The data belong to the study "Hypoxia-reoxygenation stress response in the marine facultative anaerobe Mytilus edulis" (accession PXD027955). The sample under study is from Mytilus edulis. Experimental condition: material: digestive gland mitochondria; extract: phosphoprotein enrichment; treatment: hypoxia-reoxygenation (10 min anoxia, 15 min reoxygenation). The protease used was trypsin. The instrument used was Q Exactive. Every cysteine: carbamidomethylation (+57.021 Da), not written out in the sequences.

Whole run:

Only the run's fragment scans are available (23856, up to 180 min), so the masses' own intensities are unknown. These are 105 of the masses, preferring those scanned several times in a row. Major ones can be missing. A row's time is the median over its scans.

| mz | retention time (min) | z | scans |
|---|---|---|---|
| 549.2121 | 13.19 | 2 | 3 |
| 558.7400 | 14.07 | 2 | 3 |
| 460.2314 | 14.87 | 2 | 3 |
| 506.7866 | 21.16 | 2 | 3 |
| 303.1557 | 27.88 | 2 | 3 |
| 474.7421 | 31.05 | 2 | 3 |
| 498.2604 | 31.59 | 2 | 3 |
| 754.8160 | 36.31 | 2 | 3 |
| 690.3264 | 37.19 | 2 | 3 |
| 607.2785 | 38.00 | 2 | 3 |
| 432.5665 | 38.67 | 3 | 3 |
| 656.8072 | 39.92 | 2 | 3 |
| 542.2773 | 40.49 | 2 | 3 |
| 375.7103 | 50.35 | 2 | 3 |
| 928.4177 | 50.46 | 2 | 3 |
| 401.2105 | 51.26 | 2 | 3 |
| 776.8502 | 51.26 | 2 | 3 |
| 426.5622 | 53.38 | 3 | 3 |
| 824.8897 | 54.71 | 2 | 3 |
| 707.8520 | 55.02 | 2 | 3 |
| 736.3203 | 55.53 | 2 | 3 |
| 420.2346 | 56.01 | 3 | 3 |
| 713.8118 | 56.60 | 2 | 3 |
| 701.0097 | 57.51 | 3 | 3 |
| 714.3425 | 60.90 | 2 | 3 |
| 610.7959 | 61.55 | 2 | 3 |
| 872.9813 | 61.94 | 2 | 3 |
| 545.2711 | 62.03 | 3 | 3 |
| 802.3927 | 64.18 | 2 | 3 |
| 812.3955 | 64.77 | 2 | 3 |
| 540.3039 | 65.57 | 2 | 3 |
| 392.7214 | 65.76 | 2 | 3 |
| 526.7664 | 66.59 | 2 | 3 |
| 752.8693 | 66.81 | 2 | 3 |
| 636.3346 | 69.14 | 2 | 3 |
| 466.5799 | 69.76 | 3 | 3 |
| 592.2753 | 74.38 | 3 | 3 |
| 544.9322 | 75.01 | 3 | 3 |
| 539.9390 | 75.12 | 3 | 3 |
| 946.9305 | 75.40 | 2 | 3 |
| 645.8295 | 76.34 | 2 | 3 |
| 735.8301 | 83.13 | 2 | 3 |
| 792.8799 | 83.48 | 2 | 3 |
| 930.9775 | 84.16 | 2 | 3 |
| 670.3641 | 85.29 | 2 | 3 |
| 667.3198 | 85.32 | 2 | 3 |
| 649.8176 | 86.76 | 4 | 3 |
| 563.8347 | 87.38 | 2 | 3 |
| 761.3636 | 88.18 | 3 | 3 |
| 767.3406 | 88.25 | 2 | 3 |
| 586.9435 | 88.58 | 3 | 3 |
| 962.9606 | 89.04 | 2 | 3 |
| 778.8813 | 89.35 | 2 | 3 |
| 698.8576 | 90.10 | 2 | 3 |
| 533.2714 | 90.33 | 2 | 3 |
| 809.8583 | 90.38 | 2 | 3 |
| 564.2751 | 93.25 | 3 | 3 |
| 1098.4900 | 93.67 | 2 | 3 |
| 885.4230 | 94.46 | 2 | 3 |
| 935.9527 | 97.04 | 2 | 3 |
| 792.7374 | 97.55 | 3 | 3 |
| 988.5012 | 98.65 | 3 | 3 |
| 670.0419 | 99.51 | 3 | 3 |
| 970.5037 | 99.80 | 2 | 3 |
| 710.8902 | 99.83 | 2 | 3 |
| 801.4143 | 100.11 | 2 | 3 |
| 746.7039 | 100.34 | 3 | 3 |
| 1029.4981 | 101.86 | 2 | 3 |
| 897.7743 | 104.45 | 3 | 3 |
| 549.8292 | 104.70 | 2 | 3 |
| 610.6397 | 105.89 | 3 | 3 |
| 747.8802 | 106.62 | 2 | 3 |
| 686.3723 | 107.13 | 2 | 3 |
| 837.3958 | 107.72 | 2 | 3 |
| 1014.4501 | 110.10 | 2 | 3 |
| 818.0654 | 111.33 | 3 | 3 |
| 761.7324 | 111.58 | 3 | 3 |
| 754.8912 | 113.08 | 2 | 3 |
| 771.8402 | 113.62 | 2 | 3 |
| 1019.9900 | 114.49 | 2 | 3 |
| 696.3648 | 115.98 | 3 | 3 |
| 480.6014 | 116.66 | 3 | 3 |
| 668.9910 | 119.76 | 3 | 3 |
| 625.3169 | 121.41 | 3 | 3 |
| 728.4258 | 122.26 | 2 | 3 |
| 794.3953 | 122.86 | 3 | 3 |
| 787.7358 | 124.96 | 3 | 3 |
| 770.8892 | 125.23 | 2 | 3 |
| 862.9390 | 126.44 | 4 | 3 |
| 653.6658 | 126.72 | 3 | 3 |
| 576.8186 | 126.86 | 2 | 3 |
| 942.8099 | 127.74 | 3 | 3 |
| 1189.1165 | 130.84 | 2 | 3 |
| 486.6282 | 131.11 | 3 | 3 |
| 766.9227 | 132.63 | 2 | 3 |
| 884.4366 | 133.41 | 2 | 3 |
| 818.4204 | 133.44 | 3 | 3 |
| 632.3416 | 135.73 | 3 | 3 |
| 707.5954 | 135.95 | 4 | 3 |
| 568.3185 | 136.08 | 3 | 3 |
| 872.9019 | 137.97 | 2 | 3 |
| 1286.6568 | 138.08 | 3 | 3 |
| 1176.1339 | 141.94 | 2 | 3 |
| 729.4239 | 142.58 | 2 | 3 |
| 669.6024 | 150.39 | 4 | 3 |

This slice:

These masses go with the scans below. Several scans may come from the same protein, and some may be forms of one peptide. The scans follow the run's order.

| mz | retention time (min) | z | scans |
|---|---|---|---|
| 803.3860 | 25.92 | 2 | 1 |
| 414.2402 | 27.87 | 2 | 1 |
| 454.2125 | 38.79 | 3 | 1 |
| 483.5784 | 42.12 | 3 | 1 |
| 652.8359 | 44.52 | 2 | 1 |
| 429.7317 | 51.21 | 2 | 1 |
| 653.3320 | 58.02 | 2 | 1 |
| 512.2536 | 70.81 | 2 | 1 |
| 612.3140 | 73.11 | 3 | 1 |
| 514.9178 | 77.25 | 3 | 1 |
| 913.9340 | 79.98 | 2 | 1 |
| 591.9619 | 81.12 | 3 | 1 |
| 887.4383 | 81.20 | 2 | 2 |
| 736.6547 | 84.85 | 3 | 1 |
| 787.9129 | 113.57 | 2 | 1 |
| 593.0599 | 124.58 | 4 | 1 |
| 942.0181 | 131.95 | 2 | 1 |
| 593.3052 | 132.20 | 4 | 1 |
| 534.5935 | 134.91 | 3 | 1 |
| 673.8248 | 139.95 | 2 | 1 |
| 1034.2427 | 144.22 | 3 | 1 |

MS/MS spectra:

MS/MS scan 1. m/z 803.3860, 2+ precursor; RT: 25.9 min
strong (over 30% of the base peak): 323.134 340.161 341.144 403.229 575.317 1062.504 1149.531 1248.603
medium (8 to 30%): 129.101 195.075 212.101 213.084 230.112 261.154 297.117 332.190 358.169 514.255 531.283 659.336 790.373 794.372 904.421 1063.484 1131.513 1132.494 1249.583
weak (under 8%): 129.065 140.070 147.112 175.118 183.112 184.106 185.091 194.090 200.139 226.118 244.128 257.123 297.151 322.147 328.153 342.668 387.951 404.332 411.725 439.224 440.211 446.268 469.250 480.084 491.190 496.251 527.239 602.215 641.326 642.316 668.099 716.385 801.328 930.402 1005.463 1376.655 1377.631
Fragment assignments:
* 147.112 = y1
* 261.154 = y2
* 332.190 = y3
* 403.229 = y4
* 531.283 = y5
* 659.336 = y6
* 790.373 = y7
* 904.421 = y8
* 1005.463 = y9
* 1062.504 = y10
* 1149.531 = y11
* 1248.603 = y12
* 1376.655 = y13
* 230.112 = b2
* 358.169 = b3
* 129.101 = y1-H2O
* 244.128 = y2-NH3
* 514.255 = y5-NH3
* 642.316 = y6-NH3
* 1131.513 = y11-H2O
* 1132.494 = y11-NH3
* 212.101 = b2-H2O
* 213.084 = b2-NH3
* 340.161 = b3-H2O
* 341.144 = b3-NH3
* 439.224 = b4-H2O
* 440.211 = b4-NH3
* 527.239 = b5-NH3
* 930.402 = b9-NH3
* 794.372 = prec-H2O++
* 257.123 = int QQ
Peptide matches: {"QTQVSGTNMQQAANK": "confident"}

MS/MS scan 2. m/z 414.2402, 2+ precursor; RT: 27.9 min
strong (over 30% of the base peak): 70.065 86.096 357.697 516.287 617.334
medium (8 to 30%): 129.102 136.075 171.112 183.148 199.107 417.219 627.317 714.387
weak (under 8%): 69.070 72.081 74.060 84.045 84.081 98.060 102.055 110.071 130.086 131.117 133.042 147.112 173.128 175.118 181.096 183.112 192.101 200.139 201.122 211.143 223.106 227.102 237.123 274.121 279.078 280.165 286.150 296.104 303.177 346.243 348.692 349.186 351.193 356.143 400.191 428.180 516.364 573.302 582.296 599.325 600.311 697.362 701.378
Fragment assignments:
* 175.118 = y1
* 303.177 = y2
* 417.219 = y3
* 516.287 = y4
* 617.334 = y5
* 714.387 = y6
* 357.697 = y6++
* 211.143 = b2
* 286.150 = y2-NH3
* 400.191 = y3-NH3
* 599.325 = y5-H2O
* 600.311 = y5-NH3
* 697.362 = y6-NH3
* 348.692 = y6-H2O++
* 349.186 = y6-NH3++
* 183.148 = a2
* 171.112 = int PT-CO
* 173.128 = int TV-CO
* 181.096 = int PT-H2O
* 183.112 = int TV-H2O
* 199.107 = int PT
* 201.122 = int TV
* 70.065 = P immonium
* 72.081 = V immonium
* 74.060 = T immonium
* 84.045 = Q-NH3 immonium
* 86.096 = L/I immonium
Peptide matches: {"LPTVNQR": "confident"}

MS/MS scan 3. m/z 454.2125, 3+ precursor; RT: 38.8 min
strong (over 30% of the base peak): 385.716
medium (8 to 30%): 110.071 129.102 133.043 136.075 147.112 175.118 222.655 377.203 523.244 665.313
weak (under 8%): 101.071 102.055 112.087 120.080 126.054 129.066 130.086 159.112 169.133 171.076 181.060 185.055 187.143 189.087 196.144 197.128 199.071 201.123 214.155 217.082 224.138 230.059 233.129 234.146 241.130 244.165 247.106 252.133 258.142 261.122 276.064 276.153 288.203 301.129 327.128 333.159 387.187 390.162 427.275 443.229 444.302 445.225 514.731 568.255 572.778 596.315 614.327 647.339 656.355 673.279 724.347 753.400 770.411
Fragment assignments:
* 175.118 = y1
* 444.302 = y3
* 222.655 = y3++
* 385.716 = y6++
* 443.229 = y7++
* 523.244 = y8++
* 572.778 = y9++
* 217.082 = b2
* 427.275 = y3-NH3
* 753.400 = y6-NH3
* 377.203 = y6-NH3++
* 514.731 = y8-NH3++
* 199.071 = b2-H2O
* 102.055 = a1
* 189.087 = a2
* 276.064 = int CD
* 327.128 = int DPN
* 596.315 = int PNDLR
* 112.087 = R-NH3 immonium
* 133.043 = C(cam) immonium
Peptide matches: {"ESVCDPNDLRR": "confident"}

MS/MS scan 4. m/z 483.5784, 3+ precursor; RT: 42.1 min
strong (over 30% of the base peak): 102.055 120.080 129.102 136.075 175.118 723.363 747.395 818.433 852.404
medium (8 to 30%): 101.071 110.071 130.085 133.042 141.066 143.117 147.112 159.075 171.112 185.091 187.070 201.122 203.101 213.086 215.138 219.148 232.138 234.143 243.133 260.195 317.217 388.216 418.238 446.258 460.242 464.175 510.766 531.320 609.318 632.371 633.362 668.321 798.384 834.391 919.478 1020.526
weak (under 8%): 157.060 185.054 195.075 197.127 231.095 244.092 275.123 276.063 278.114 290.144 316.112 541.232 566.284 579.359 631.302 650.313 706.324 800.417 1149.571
Fragment assignments:
* 175.118 = y1
* 290.144 = y2
* 418.238 = y3
* 531.320 = y4
* 632.371 = y5
* 747.395 = y6
* 818.433 = y7
* 919.478 = y8
* 460.242 = y8++
* 1020.526 = y9
* 510.766 = y9++
* 1149.571 = y10
* 668.321 = y12++
* 171.112 = b2
* 800.417 = y7-H2O
* 566.284 = y10-H2O++
* 143.117 = a2
* 316.112 = int GEE
* 102.055 = E immonium
Peptide matches: {"IGEETTADTIKDR": "confident"}

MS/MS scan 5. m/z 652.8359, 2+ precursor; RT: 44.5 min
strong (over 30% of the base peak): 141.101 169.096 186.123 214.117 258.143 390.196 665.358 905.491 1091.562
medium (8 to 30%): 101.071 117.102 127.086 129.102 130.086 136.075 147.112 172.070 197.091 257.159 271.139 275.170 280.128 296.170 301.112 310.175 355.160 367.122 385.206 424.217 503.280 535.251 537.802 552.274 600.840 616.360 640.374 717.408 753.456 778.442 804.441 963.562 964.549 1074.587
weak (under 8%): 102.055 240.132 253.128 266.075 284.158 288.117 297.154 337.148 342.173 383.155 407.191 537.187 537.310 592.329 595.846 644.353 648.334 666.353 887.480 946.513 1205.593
Fragment assignments:
* 147.112 = y1
* 275.170 = y2
* 390.196 = y3
* 503.280 = y4
* 616.360 = y5
* 717.408 = y6
* 804.441 = y7
* 905.491 = y8
* 1205.593 = y11
* 214.117 = b2
* 271.139 = b3
* 129.102 = y1-H2O
* 130.086 = y1-NH3
* 257.159 = y2-H2O
* 258.143 = y2-NH3
* 887.480 = y8-H2O
* 197.091 = b2-NH3
* 253.128 = b3-H2O
* 383.155 = b4-NH3
* 186.123 = a2
* 172.070 = int NG
* 288.117 = int GET
* 301.112 = int NGE
* 101.071 = Q immonium
* 102.055 = E immonium
Peptide matches: {"VNGETSTIIDQK": "confident"}

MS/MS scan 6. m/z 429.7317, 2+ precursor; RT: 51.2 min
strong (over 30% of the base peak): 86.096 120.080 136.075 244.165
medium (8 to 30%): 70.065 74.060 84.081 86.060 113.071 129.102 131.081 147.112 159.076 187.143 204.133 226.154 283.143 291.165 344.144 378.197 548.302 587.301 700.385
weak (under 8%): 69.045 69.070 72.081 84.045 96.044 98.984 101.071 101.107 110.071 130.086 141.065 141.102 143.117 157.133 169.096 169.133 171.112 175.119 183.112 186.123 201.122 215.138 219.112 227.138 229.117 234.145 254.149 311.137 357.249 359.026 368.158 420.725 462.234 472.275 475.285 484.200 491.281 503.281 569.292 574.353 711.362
Fragment assignments:
* 147.112 = y1
* 244.165 = y2
* 357.249 = y3
* 472.275 = y4
* 587.301 = y5
* 700.385 = y6
* 159.076 = b2
* 129.102 = y1-H2O
* 130.086 = y1-NH3
* 226.154 = y2-H2O
* 227.138 = y2-NH3
* 569.292 = y5-H2O
* 141.065 = b2-H2O
* 254.149 = b3-H2O
* 484.200 = b5-H2O
* 131.081 = a2
* 420.725 = prec-H2O++
* 187.143 = int TI-CO
* 201.122 = int ID-CO
* 215.138 = int TI
* 229.117 = int ID
* 344.144 = int IDD
* 70.065 = P immonium
* 74.060 = T immonium
* 84.081 = K-NH3 immonium
* 86.096 = L/I immonium
* 101.107 = K immonium
Peptide matches: {"GTIDDIPK": "confident"}

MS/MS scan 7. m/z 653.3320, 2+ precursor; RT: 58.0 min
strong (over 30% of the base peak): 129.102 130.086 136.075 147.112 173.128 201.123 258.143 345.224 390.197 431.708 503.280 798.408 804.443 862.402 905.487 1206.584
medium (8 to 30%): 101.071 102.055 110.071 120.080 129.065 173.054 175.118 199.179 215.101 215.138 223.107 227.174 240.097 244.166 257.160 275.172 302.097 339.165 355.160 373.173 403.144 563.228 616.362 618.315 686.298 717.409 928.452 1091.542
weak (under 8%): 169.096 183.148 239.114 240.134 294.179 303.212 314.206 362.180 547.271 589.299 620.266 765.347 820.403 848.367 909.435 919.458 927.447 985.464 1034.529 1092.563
Relative to scan 5, the neutral mass is about 0.99 Da heavier. The peaks in common include scan 5's y1, y2, y3, y4, y5, y6, y7 and y8. Moved by the same mass: scan 5's y11 to 1206.584.
Fragment assignments:
* 147.112 = y1
* 275.172 = y2
* 390.197 = y3
* 503.280 = y4
* 616.362 = y5
* 717.409 = y6
* 804.443 = y7
* 905.487 = y8
* 1034.529 = y9
* 1091.542 = y10
* 1206.584 = y11
* 215.101 = b2
* 129.102 = y1-H2O
* 130.086 = y1-NH3
* 257.160 = y2-H2O
* 258.143 = y2-NH3
* 373.173 = y3-NH3
* 302.097 = int N[Deamidated]GE
* 403.144 = int N[Deamidated]GET
* 101.071 = Q immonium
* 102.055 = E immonium
Peptide matches: {"VN[Deamidated]GETSTIIDQK": "confident"}

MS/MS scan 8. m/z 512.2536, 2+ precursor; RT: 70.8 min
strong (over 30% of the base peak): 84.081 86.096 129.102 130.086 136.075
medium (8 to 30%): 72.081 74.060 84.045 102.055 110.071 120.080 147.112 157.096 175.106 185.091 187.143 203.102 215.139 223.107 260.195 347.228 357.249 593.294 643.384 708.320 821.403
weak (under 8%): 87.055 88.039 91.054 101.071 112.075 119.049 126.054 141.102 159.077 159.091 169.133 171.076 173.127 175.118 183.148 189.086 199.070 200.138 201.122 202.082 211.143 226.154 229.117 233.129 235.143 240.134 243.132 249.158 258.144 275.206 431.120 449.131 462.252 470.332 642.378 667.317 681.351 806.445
Fragment assignments:
* 147.112 = y1
* 260.195 = y2
* 347.228 = y3
* 462.252 = y4
* 593.294 = y5
* 708.320 = y6
* 821.403 = y7
* 203.102 = b2
* 129.102 = y1-H2O
* 130.086 = y1-NH3
* 185.091 = b2-H2O
* 74.060 = a1
* 175.106 = a2
* 449.131 = int DMDS
* 84.081 = K-NH3 immonium
* 86.096 = L/I immonium
* 88.039 = D immonium
Peptide matches: {"TTLDMDSLK": "confident"}

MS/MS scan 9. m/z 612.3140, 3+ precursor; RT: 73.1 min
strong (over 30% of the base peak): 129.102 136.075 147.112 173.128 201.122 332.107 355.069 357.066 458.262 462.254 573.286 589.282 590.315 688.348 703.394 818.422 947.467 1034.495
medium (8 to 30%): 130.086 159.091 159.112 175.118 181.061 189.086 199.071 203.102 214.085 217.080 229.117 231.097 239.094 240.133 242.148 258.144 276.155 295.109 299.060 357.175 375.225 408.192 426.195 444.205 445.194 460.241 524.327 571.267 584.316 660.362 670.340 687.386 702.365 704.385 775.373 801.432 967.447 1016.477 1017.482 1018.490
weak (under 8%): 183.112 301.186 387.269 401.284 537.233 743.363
Fragment assignments:
* 147.112 = y1
* 276.155 = y2
* 375.225 = y3
* 462.254 = y4
* 590.315 = y5
* 703.394 = y6
* 818.422 = y7
* 947.467 = y8
* 1034.495 = y9
* 231.097 = b2
* 460.241 = b4
* 589.282 = b5
* 688.348 = b6
* 801.432 = b7
* 129.102 = y1-H2O
* 130.086 = y1-NH3
* 258.144 = y2-H2O
* 573.286 = y5-NH3
* 1016.477 = y9-H2O
* 1017.482 = y9-NH3
* 571.267 = b5-H2O
* 670.340 = b6-H2O
* 203.102 = a2
* 173.128 = int LS-CO
* 183.112 = int LS-H2O
* 189.086 = int SE-CO
* 199.071 = int SE-H2O
* 201.122 = int LS
* 217.080 = int SE
* 229.117 = int EV
* 242.148 = int LQ
* 332.107 = int SED
* 357.175 = int DLQ
* 444.205 = int DLQS
* 445.194 = int LSED
* 458.262 = int KTEV
Peptide matches: {"TEKTEVLSEDLQSVEK": "confident"}

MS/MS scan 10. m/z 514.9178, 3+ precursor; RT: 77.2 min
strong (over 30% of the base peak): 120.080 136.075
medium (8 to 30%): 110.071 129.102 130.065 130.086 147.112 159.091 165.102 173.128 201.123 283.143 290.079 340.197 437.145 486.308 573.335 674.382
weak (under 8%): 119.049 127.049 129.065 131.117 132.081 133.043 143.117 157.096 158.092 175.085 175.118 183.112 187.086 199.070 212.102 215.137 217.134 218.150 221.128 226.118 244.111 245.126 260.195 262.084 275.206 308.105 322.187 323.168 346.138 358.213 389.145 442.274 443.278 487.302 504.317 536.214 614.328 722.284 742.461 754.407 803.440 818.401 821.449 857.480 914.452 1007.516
Fragment assignments:
* 147.112 = y1
* 275.206 = y2
* 486.308 = y4
* 573.335 = y5
* 674.382 = y6
* 821.449 = y7
* 1007.516 = y8
* 308.105 = b2
* 437.145 = b3
* 536.214 = b4
* 722.284 = b5
* 129.102 = y1-H2O
* 130.086 = y1-NH3
* 803.440 = y7-H2O
* 212.102 = int PN
* 262.084 = int CE-CO
* 290.079 = int CE
* 340.197 = int PNK
* 389.145 = int CEV
* 120.080 = F immonium
* 133.043 = C(cam) immonium
* 159.091 = W immonium
Peptide matches: {"FCEVWFTSPNKK": "confident"}

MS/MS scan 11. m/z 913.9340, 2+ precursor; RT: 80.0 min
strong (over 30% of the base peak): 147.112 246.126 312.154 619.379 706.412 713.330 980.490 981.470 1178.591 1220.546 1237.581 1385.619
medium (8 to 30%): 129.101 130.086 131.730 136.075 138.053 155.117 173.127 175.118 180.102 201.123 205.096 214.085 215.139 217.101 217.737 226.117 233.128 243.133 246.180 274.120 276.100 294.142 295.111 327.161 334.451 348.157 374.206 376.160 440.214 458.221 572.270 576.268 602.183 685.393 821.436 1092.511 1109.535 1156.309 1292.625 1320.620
Fragment assignments:
* 147.112 = y1
* 246.180 = y2
* 619.379 = y5
* 706.412 = y6
* 821.436 = y7
* 981.470 = y8
* 1109.535 = y9
* 1237.581 = y10
* 243.133 = b2
* 129.101 = y1-H2O
* 130.086 = y1-NH3
* 1092.511 = y9-NH3
* 1220.546 = y10-NH3
* 1320.620 = y11-CH4SO
* 312.154 = b3-H2O
* 572.270 = b5-H2O
* 215.139 = a2
* 173.127 = int IS-CO
* 201.123 = int IS
* 276.100 = int M[Oxidation]Q
* 348.157 = int SIM[Oxidation]
* 374.206 = int PYI
* 136.075 = Y immonium
Peptide matches: {"EISIM[Oxidation]QQCDSPYIVK": "confident"}

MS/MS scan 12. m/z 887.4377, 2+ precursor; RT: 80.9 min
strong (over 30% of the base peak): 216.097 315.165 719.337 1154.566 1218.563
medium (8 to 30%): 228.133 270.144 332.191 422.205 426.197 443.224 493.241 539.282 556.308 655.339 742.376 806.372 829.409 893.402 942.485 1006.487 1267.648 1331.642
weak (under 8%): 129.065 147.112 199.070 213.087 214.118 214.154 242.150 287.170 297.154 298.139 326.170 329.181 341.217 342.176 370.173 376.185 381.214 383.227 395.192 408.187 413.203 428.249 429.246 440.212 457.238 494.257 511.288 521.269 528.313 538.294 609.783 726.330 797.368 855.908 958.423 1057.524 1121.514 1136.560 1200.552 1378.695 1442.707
Fragment assignments:
* 147.112 = y1
* 422.205 = y3
* 493.241 = y4
* 719.337 = y6
* 806.372 = y7
* 893.402 = y8
* 1006.487 = y9
* 1121.514 = y10
* 1218.563 = y11
* 609.783 = y11++
* 1331.642 = y12
* 216.097 = b2
* 315.165 = b3
* 443.224 = b4
* 556.308 = b5
* 429.246 = y4-CH4SO
* 655.339 = y6-CH4SO
* 742.376 = y7-CH4SO
* 942.485 = y9-CH4SO
* 1154.566 = y11-CH4SO
* 1200.552 = y11-H2O
* 1267.648 = y12-CH4SO
* 199.070 = b2-NH3
* 297.154 = b3-H2O
* 298.139 = b3-NH3
* 426.197 = b4-NH3
* 538.294 = b5-H2O
* 539.282 = b5-NH3
* 287.170 = a3
* 528.313 = a5
* 213.087 = int PD
* 214.118 = int NV
* 214.154 = int QL-CO
* 228.133 = int VQ
* 242.150 = int QL
* 326.170 = int LPD
* 341.217 = int VQL
* 342.176 = int NVQ
* 413.203 = int PDLS
Peptide matches: {"TNVQLPDLSSPEAM[Oxidation]QK": "confident"}

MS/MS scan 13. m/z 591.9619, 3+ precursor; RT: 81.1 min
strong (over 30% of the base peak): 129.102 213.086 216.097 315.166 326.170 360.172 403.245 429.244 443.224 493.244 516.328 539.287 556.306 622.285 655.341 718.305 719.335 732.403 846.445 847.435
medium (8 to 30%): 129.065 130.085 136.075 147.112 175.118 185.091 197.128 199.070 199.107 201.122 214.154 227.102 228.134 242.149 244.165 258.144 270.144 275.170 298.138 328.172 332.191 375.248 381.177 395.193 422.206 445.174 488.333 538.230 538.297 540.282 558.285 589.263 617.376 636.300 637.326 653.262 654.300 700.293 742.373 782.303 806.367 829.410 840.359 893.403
The same neutral mass as scan 12, in a different charge state and at about the same time. The peaks in common include that scan's b4, b5, y1, y3, y4, y6, y7 and y8.
Fragment assignments:
* 147.112 = y1
* 275.170 = y2
* 422.206 = y3
* 493.244 = y4
* 622.285 = y5
* 719.335 = y6
* 360.172 = y6++
* 806.367 = y7
* 893.403 = y8
* 216.097 = b2
* 315.166 = b3
* 443.224 = b4
* 556.306 = b5
* 129.102 = y1-H2O
* 130.085 = y1-NH3
* 258.144 = y2-NH3
* 429.244 = y4-CH4SO
* 558.285 = y5-CH4SO
* 655.341 = y6-CH4SO
* 328.172 = y6-CH4SO++
* 742.373 = y7-CH4SO
* 199.070 = b2-NH3
* 298.138 = b3-NH3
* 538.297 = b5-H2O
* 539.287 = b5-NH3
* 326.170 = int LPD
* 445.174 = int PEAM[Oxidation]
Peptide matches: {"TNVQLPDLSSPEAM[Oxidation]QK": "confident"}

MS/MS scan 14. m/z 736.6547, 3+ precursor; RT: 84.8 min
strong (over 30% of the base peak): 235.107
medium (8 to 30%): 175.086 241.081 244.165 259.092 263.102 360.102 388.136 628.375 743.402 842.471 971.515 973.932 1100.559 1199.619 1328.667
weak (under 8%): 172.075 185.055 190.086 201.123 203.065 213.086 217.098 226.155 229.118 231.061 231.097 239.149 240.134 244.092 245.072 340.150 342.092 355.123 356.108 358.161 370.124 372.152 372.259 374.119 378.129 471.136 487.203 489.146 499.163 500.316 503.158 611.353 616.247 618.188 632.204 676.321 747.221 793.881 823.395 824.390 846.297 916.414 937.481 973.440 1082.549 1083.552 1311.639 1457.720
Fragment assignments:
* 244.165 = y2
* 372.259 = y3
* 500.316 = y4
* 628.375 = y5
* 743.402 = y6
* 842.471 = y7
* 971.515 = y8
* 1100.559 = y9
* 1199.619 = y10
* 1328.667 = y11
* 1457.720 = y12
* 793.881 = y13++
* 973.440 = y16++
* 263.102 = b2
* 378.129 = b3
* 226.155 = y2-H2O
* 611.353 = y5-NH3
* 1082.549 = y9-H2O
* 1311.639 = y11-NH3
* 235.107 = a2
* 201.123 = int EV-CO
* 203.065 = int DD-CO
* 229.118 = int EV
* 231.061 = int DD
* 231.097 = int EE-CO
* 241.081 = int EE-H2O
* 244.092 = int DQ
* 259.092 = int EE
* 340.150 = int EEV-H2O
* 342.092 = int DDE-H2O
* 356.108 = int DEE-H2O
* 358.161 = int EEV
* 360.102 = int DDE
* 370.124 = int EEE-H2O
* 372.152 = int DQQ
* 374.119 = int DEE
* 388.136 = int EEE
* 487.203 = int EEEV
* 489.146 = int DDEE
* 503.158 = int DEEE
* 1083.552 = y9-H2O isotope
Peptide matches: {"DFDDEEEEVEEVDQQKPK": "confident"}

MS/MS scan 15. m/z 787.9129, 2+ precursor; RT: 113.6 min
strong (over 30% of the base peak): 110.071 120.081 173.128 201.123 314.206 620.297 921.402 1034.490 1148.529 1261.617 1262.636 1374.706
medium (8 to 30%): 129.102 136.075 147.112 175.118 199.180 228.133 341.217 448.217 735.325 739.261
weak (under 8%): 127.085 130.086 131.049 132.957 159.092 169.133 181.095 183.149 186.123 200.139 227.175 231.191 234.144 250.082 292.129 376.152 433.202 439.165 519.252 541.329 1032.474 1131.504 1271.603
Fragment assignments:
* 175.118 = y1
* 448.217 = y4
* 519.252 = y5
* 620.297 = y6
* 735.325 = y7
* 921.402 = y8
* 1034.490 = y9
* 1148.529 = y10
* 1261.617 = y11
* 1374.706 = y12
* 201.123 = b2
* 314.206 = b3
* 541.329 = b5
* 1131.504 = y10-NH3
* 173.128 = a2
* 199.180 = int IL-CO
* 200.139 = int LN-CO
* 227.175 = int IL
* 228.133 = int LN
* 341.217 = int ILN
* 159.092 = W immonium
Peptide matches: {"TVILNIWDTAGSER": "confident"}

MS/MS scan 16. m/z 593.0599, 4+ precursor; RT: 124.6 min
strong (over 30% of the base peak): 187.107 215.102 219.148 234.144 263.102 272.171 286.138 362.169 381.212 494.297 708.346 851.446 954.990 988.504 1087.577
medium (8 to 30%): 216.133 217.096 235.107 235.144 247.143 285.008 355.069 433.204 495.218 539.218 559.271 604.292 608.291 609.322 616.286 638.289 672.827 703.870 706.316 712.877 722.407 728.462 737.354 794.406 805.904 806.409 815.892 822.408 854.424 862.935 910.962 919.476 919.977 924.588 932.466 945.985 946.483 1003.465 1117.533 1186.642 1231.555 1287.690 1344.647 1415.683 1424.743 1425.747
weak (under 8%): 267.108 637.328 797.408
Fragment assignments:
* 234.144 = y2
* 381.212 = y3
* 494.297 = y4
* 609.322 = y5
* 722.407 = y6
* 851.446 = y7
* 988.504 = y8
* 1087.577 = y9
* 1186.642 = y10
* 1287.690 = y11
* 1424.743 = y12
* 712.877 = y12++
* 805.904 = y14++
* 862.935 = y15++
* 919.476 = y16++
* 954.990 = y17++
* 247.143 = b2
* 362.169 = b3
* 216.133 = y2-H2O
* 703.870 = y12-H2O++
* 854.424 = y15-NH3++
* 910.962 = y16-NH3++
* 945.985 = y17-H2O++
* 946.483 = y17-NH3++
* 815.892 = b15-NH3++
* 219.148 = a2
* 187.107 = int DV-CO
* 215.102 = int DV
* 217.096 = int FS-H2O
* 235.107 = int FS
* 263.102 = int FD
* 267.108 = int EH
* 286.138 = int DVA
* 433.204 = int FDVA
* 495.218 = int HELD
* 806.409 = y14++ isotope
* 919.977 = y16++ isotope
* 1425.747 = y12 isotope
Peptide matches: {"VFDVALNGEHTVVHELDIFSK": "confident"}

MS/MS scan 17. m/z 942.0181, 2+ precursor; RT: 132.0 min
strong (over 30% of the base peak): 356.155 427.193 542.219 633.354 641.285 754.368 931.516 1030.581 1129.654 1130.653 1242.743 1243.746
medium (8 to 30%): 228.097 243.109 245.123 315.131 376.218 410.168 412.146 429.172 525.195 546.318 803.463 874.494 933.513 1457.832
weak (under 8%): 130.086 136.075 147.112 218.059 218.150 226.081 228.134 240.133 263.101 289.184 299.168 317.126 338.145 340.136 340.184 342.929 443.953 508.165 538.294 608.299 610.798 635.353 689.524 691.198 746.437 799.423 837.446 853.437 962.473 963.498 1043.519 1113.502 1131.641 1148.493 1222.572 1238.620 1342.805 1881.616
Fragment assignments: none made
Peptide matches: no confident match

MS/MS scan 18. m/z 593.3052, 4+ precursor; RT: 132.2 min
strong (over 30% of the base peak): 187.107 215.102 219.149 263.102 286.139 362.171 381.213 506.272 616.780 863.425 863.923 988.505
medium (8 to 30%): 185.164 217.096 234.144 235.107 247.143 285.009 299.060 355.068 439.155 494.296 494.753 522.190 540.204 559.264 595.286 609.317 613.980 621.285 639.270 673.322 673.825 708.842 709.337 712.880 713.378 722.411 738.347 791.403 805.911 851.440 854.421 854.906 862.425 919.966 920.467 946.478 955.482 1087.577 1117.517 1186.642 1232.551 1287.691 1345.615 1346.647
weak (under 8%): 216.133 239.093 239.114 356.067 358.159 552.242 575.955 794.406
Against scan 16, this peptide measures about 0.98 Da heavier. Recurring here: that scan's y6, y7, y8, y9, y10, y11, y12++ and y14++. Shifted by that mass, divided by the ion's charge: scan 16's y15++ to 863.425, y16++ to 919.966, y17++ to 955.482.
Fragment assignments:
* 234.144 = y2
* 381.213 = y3
* 494.296 = y4
* 609.317 = y5
* 722.411 = y6
* 851.440 = y7
* 988.505 = y8
* 494.753 = y8++
* 1087.577 = y9
* 1186.642 = y10
* 1287.691 = y11
* 712.880 = y12++
* 805.911 = y14++
* 863.425 = y15++
* 575.955 = y15+++
* 919.966 = y16++
* 955.482 = y17++
* 247.143 = b2
* 362.171 = b3
* 216.133 = y2-H2O
* 854.421 = y15-H2O++
* 854.906 = y15-NH3++
* 946.478 = y17-H2O++
* 219.149 = a2
* 187.107 = int DV-CO
* 215.102 = int DV
* 217.096 = int FS-H2O
* 235.107 = int FS
* 239.114 = int HT
* 263.102 = int FD
* 286.139 = int DVA
* 358.159 = int ELD
* 439.155 = int N[Deamidated]GEH
* 713.378 = y12++ isotope
* 863.923 = y15++ isotope
* 920.467 = y16++ isotope
Peptide matches: {"VFDVALN[Deamidated]GEHTVVHELDIFSK": "confident"}

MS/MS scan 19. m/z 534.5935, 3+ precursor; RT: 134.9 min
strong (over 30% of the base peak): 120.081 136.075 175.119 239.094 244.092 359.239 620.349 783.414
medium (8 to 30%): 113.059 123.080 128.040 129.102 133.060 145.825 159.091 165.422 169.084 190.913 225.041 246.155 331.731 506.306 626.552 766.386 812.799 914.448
Fragment assignments:
* 175.119 = y1
* 246.155 = y2
* 359.239 = y3
* 506.306 = y4
* 620.349 = y5
* 783.414 = y6
* 914.448 = y7
* 244.092 = b2
* 766.386 = y6-NH3
* 120.081 = F immonium
* 136.075 = Y immonium
Peptide matches: {"DQLTTEMYNFIAR": "confident"}

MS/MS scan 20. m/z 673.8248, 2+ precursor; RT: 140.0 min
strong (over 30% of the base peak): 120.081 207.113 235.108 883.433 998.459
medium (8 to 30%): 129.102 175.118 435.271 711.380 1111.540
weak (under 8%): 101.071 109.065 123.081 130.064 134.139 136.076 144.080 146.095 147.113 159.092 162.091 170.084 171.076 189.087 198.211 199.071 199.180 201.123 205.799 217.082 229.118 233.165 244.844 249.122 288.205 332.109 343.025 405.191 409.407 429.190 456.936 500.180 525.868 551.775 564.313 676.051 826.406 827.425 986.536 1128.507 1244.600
Fragment assignments:
* 175.118 = y1
* 288.205 = y2
* 435.271 = y3
* 564.313 = y4
* 711.380 = y5
* 826.406 = y6
* 883.433 = y7
* 998.459 = y8
* 1111.540 = y9
* 235.108 = b2
* 405.191 = y6-NH3++
* 207.113 = a2
* 201.123 = int ID-CO
* 229.118 = int ID
* 120.081 = F immonium
Peptide matches: {"SFIDGDFEFLR selected as M+1": "confident"}

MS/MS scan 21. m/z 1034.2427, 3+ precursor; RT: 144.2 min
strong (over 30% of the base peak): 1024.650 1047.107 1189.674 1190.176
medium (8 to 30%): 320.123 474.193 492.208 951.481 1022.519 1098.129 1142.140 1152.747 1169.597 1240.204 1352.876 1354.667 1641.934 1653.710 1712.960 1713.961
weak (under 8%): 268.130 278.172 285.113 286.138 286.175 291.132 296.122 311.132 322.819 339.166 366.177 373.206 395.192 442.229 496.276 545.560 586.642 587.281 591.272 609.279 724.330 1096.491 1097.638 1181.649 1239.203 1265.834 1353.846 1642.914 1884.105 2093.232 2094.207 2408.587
Fragment assignments:
* 1024.650 = y9
* 1152.747 = y10
* 1265.834 = y11
* 1352.876 = y12
* 1641.934 = y14
* 1712.960 = y15
* 2093.232 = y19
* 1047.107 = y19++
* 1097.638 = y20++
* 1189.674 = y22++
* 1239.203 = y23++
* 286.175 = b3
* 373.206 = b4
* 442.229 = b5-H2O
* 268.130 = int PST-H2O
* 286.138 = int PST
* 496.276 = int PSTPL
* 1190.176 = y22++ isotope
* 1713.961 = y15 isotope
Peptide matches: {"TAISSYVPSTPLGLACESLKPNVVLTLLR selected as M+1": "fairly confident"}

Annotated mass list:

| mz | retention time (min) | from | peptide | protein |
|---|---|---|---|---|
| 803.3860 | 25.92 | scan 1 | QTQVSGTNMQQAANK | ARHGAP44 (A0A8S3SK59) |
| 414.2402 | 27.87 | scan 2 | LPTVNQR | TOM20 (A0A8S3SK54) |
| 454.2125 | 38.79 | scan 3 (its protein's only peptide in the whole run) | ESVCDPNDLRR | Neuronal membrane glycoprotein M6-b (A0A8S3TYU8) (rests on one peptide) |
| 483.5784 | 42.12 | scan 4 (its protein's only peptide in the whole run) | IGEETTADTIKDR | Uncharacterized protein (A0A8S3SGV8) (rests on one peptide) |
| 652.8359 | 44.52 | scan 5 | VNGETSTIIDQK | Malectin-B,Malectin-A,Malectin (A0A8S3Q367) |
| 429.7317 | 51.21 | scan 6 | GTIDDIPK | Malectin-B,Malectin-A,Malectin (A0A8S3Q367) |
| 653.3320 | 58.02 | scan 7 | VN[Deamidated]GETSTIIDQK | Malectin-B,Malectin-A,Malectin (A0A8S3Q367) |
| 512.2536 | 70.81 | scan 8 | TTLDMDSLK | ARHGAP44 (A0A8S3SK59) |
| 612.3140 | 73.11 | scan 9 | TEKTEVLSEDLQSVEK | ARHGAP44 (A0A8S3SK59) |
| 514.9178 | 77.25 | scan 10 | FCEVWFTSPNKK | Malectin-B,Malectin-A,Malectin (A0A8S3Q367) |
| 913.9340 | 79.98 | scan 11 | EISIM[Oxidation]QQCDSPYIVK | STK3 (A0A8S3UD86) |
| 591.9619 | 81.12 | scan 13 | TNVQLPDLSSPEAM[Oxidation]QK | TOM20 (A0A8S3SK54) |
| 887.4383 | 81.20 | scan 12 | TNVQLPDLSSPEAM[Oxidation]QK | TOM20 (A0A8S3SK54) |
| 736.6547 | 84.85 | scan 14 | DFDDEEEEVEEVDQQKPK | Malectin-B,Malectin-A,Malectin (A0A8S3Q367) |
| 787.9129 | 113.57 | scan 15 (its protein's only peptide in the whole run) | TVILNIWDTAGSER | RAB24 (A0A8S3T218) (rests on one peptide) |
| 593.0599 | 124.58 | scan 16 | VFDVALNGEHTVVHELDIFSK | Malectin-B,Malectin-A,Malectin (A0A8S3Q367) |
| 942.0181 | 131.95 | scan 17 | unknown | - |
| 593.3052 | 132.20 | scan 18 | VFDVALN[Deamidated]GEHTVVHELDIFSK | Malectin-B,Malectin-A,Malectin (A0A8S3Q367) |
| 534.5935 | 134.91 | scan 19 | DQLTTEMYNFIAR | ARHGAP44 (A0A8S3SK59) |
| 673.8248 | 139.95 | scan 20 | SFIDGDFEFLR selected as M+1 | STK3 (A0A8S3UD86) |
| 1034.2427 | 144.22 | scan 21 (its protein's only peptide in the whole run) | TAISSYVPSTPLGLACESLKPNVVLTLLR selected as M+1 | Uncharacterized protein (A0A8S3SGV8) (rests on one peptide) |

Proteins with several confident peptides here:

- Scans 1, 8, 9 and 19: 4 peptides of ARHGAP44 (MEDL_34621, A0A8S3SK59). These scans cover residues 25-40, 150-158, 167-181 and 201-213 of its 881 residues.
- Scans 2, 12 and 13: 2 peptides of TOM20 (MEDL_34111, A0A8S3SK54). These scans cover residues 57-72 and 130-136 of its 154 residues.
- Scans 4 and 21: 2 peptides of Uncharacterized protein (MEDL_33279, A0A8S3SGV8). These scans cover residues 5-33 and 90-102 of its 169 residues.
- Scans 5, 6, 7, 10, 14, 16 and 18: 5 peptides of Malectin-B,Malectin-A,Malectin (MEDL_4312, A0A8S3Q367). These scans cover residues 122-154, 176-187, 210-217 and 229-246 of its 288 residues.
- Scans 11 and 20: 2 peptides of STK3 (MEDL_51268, A0A8S3UD86). These scans cover residues 48-62 and 210-220 of its 270 residues.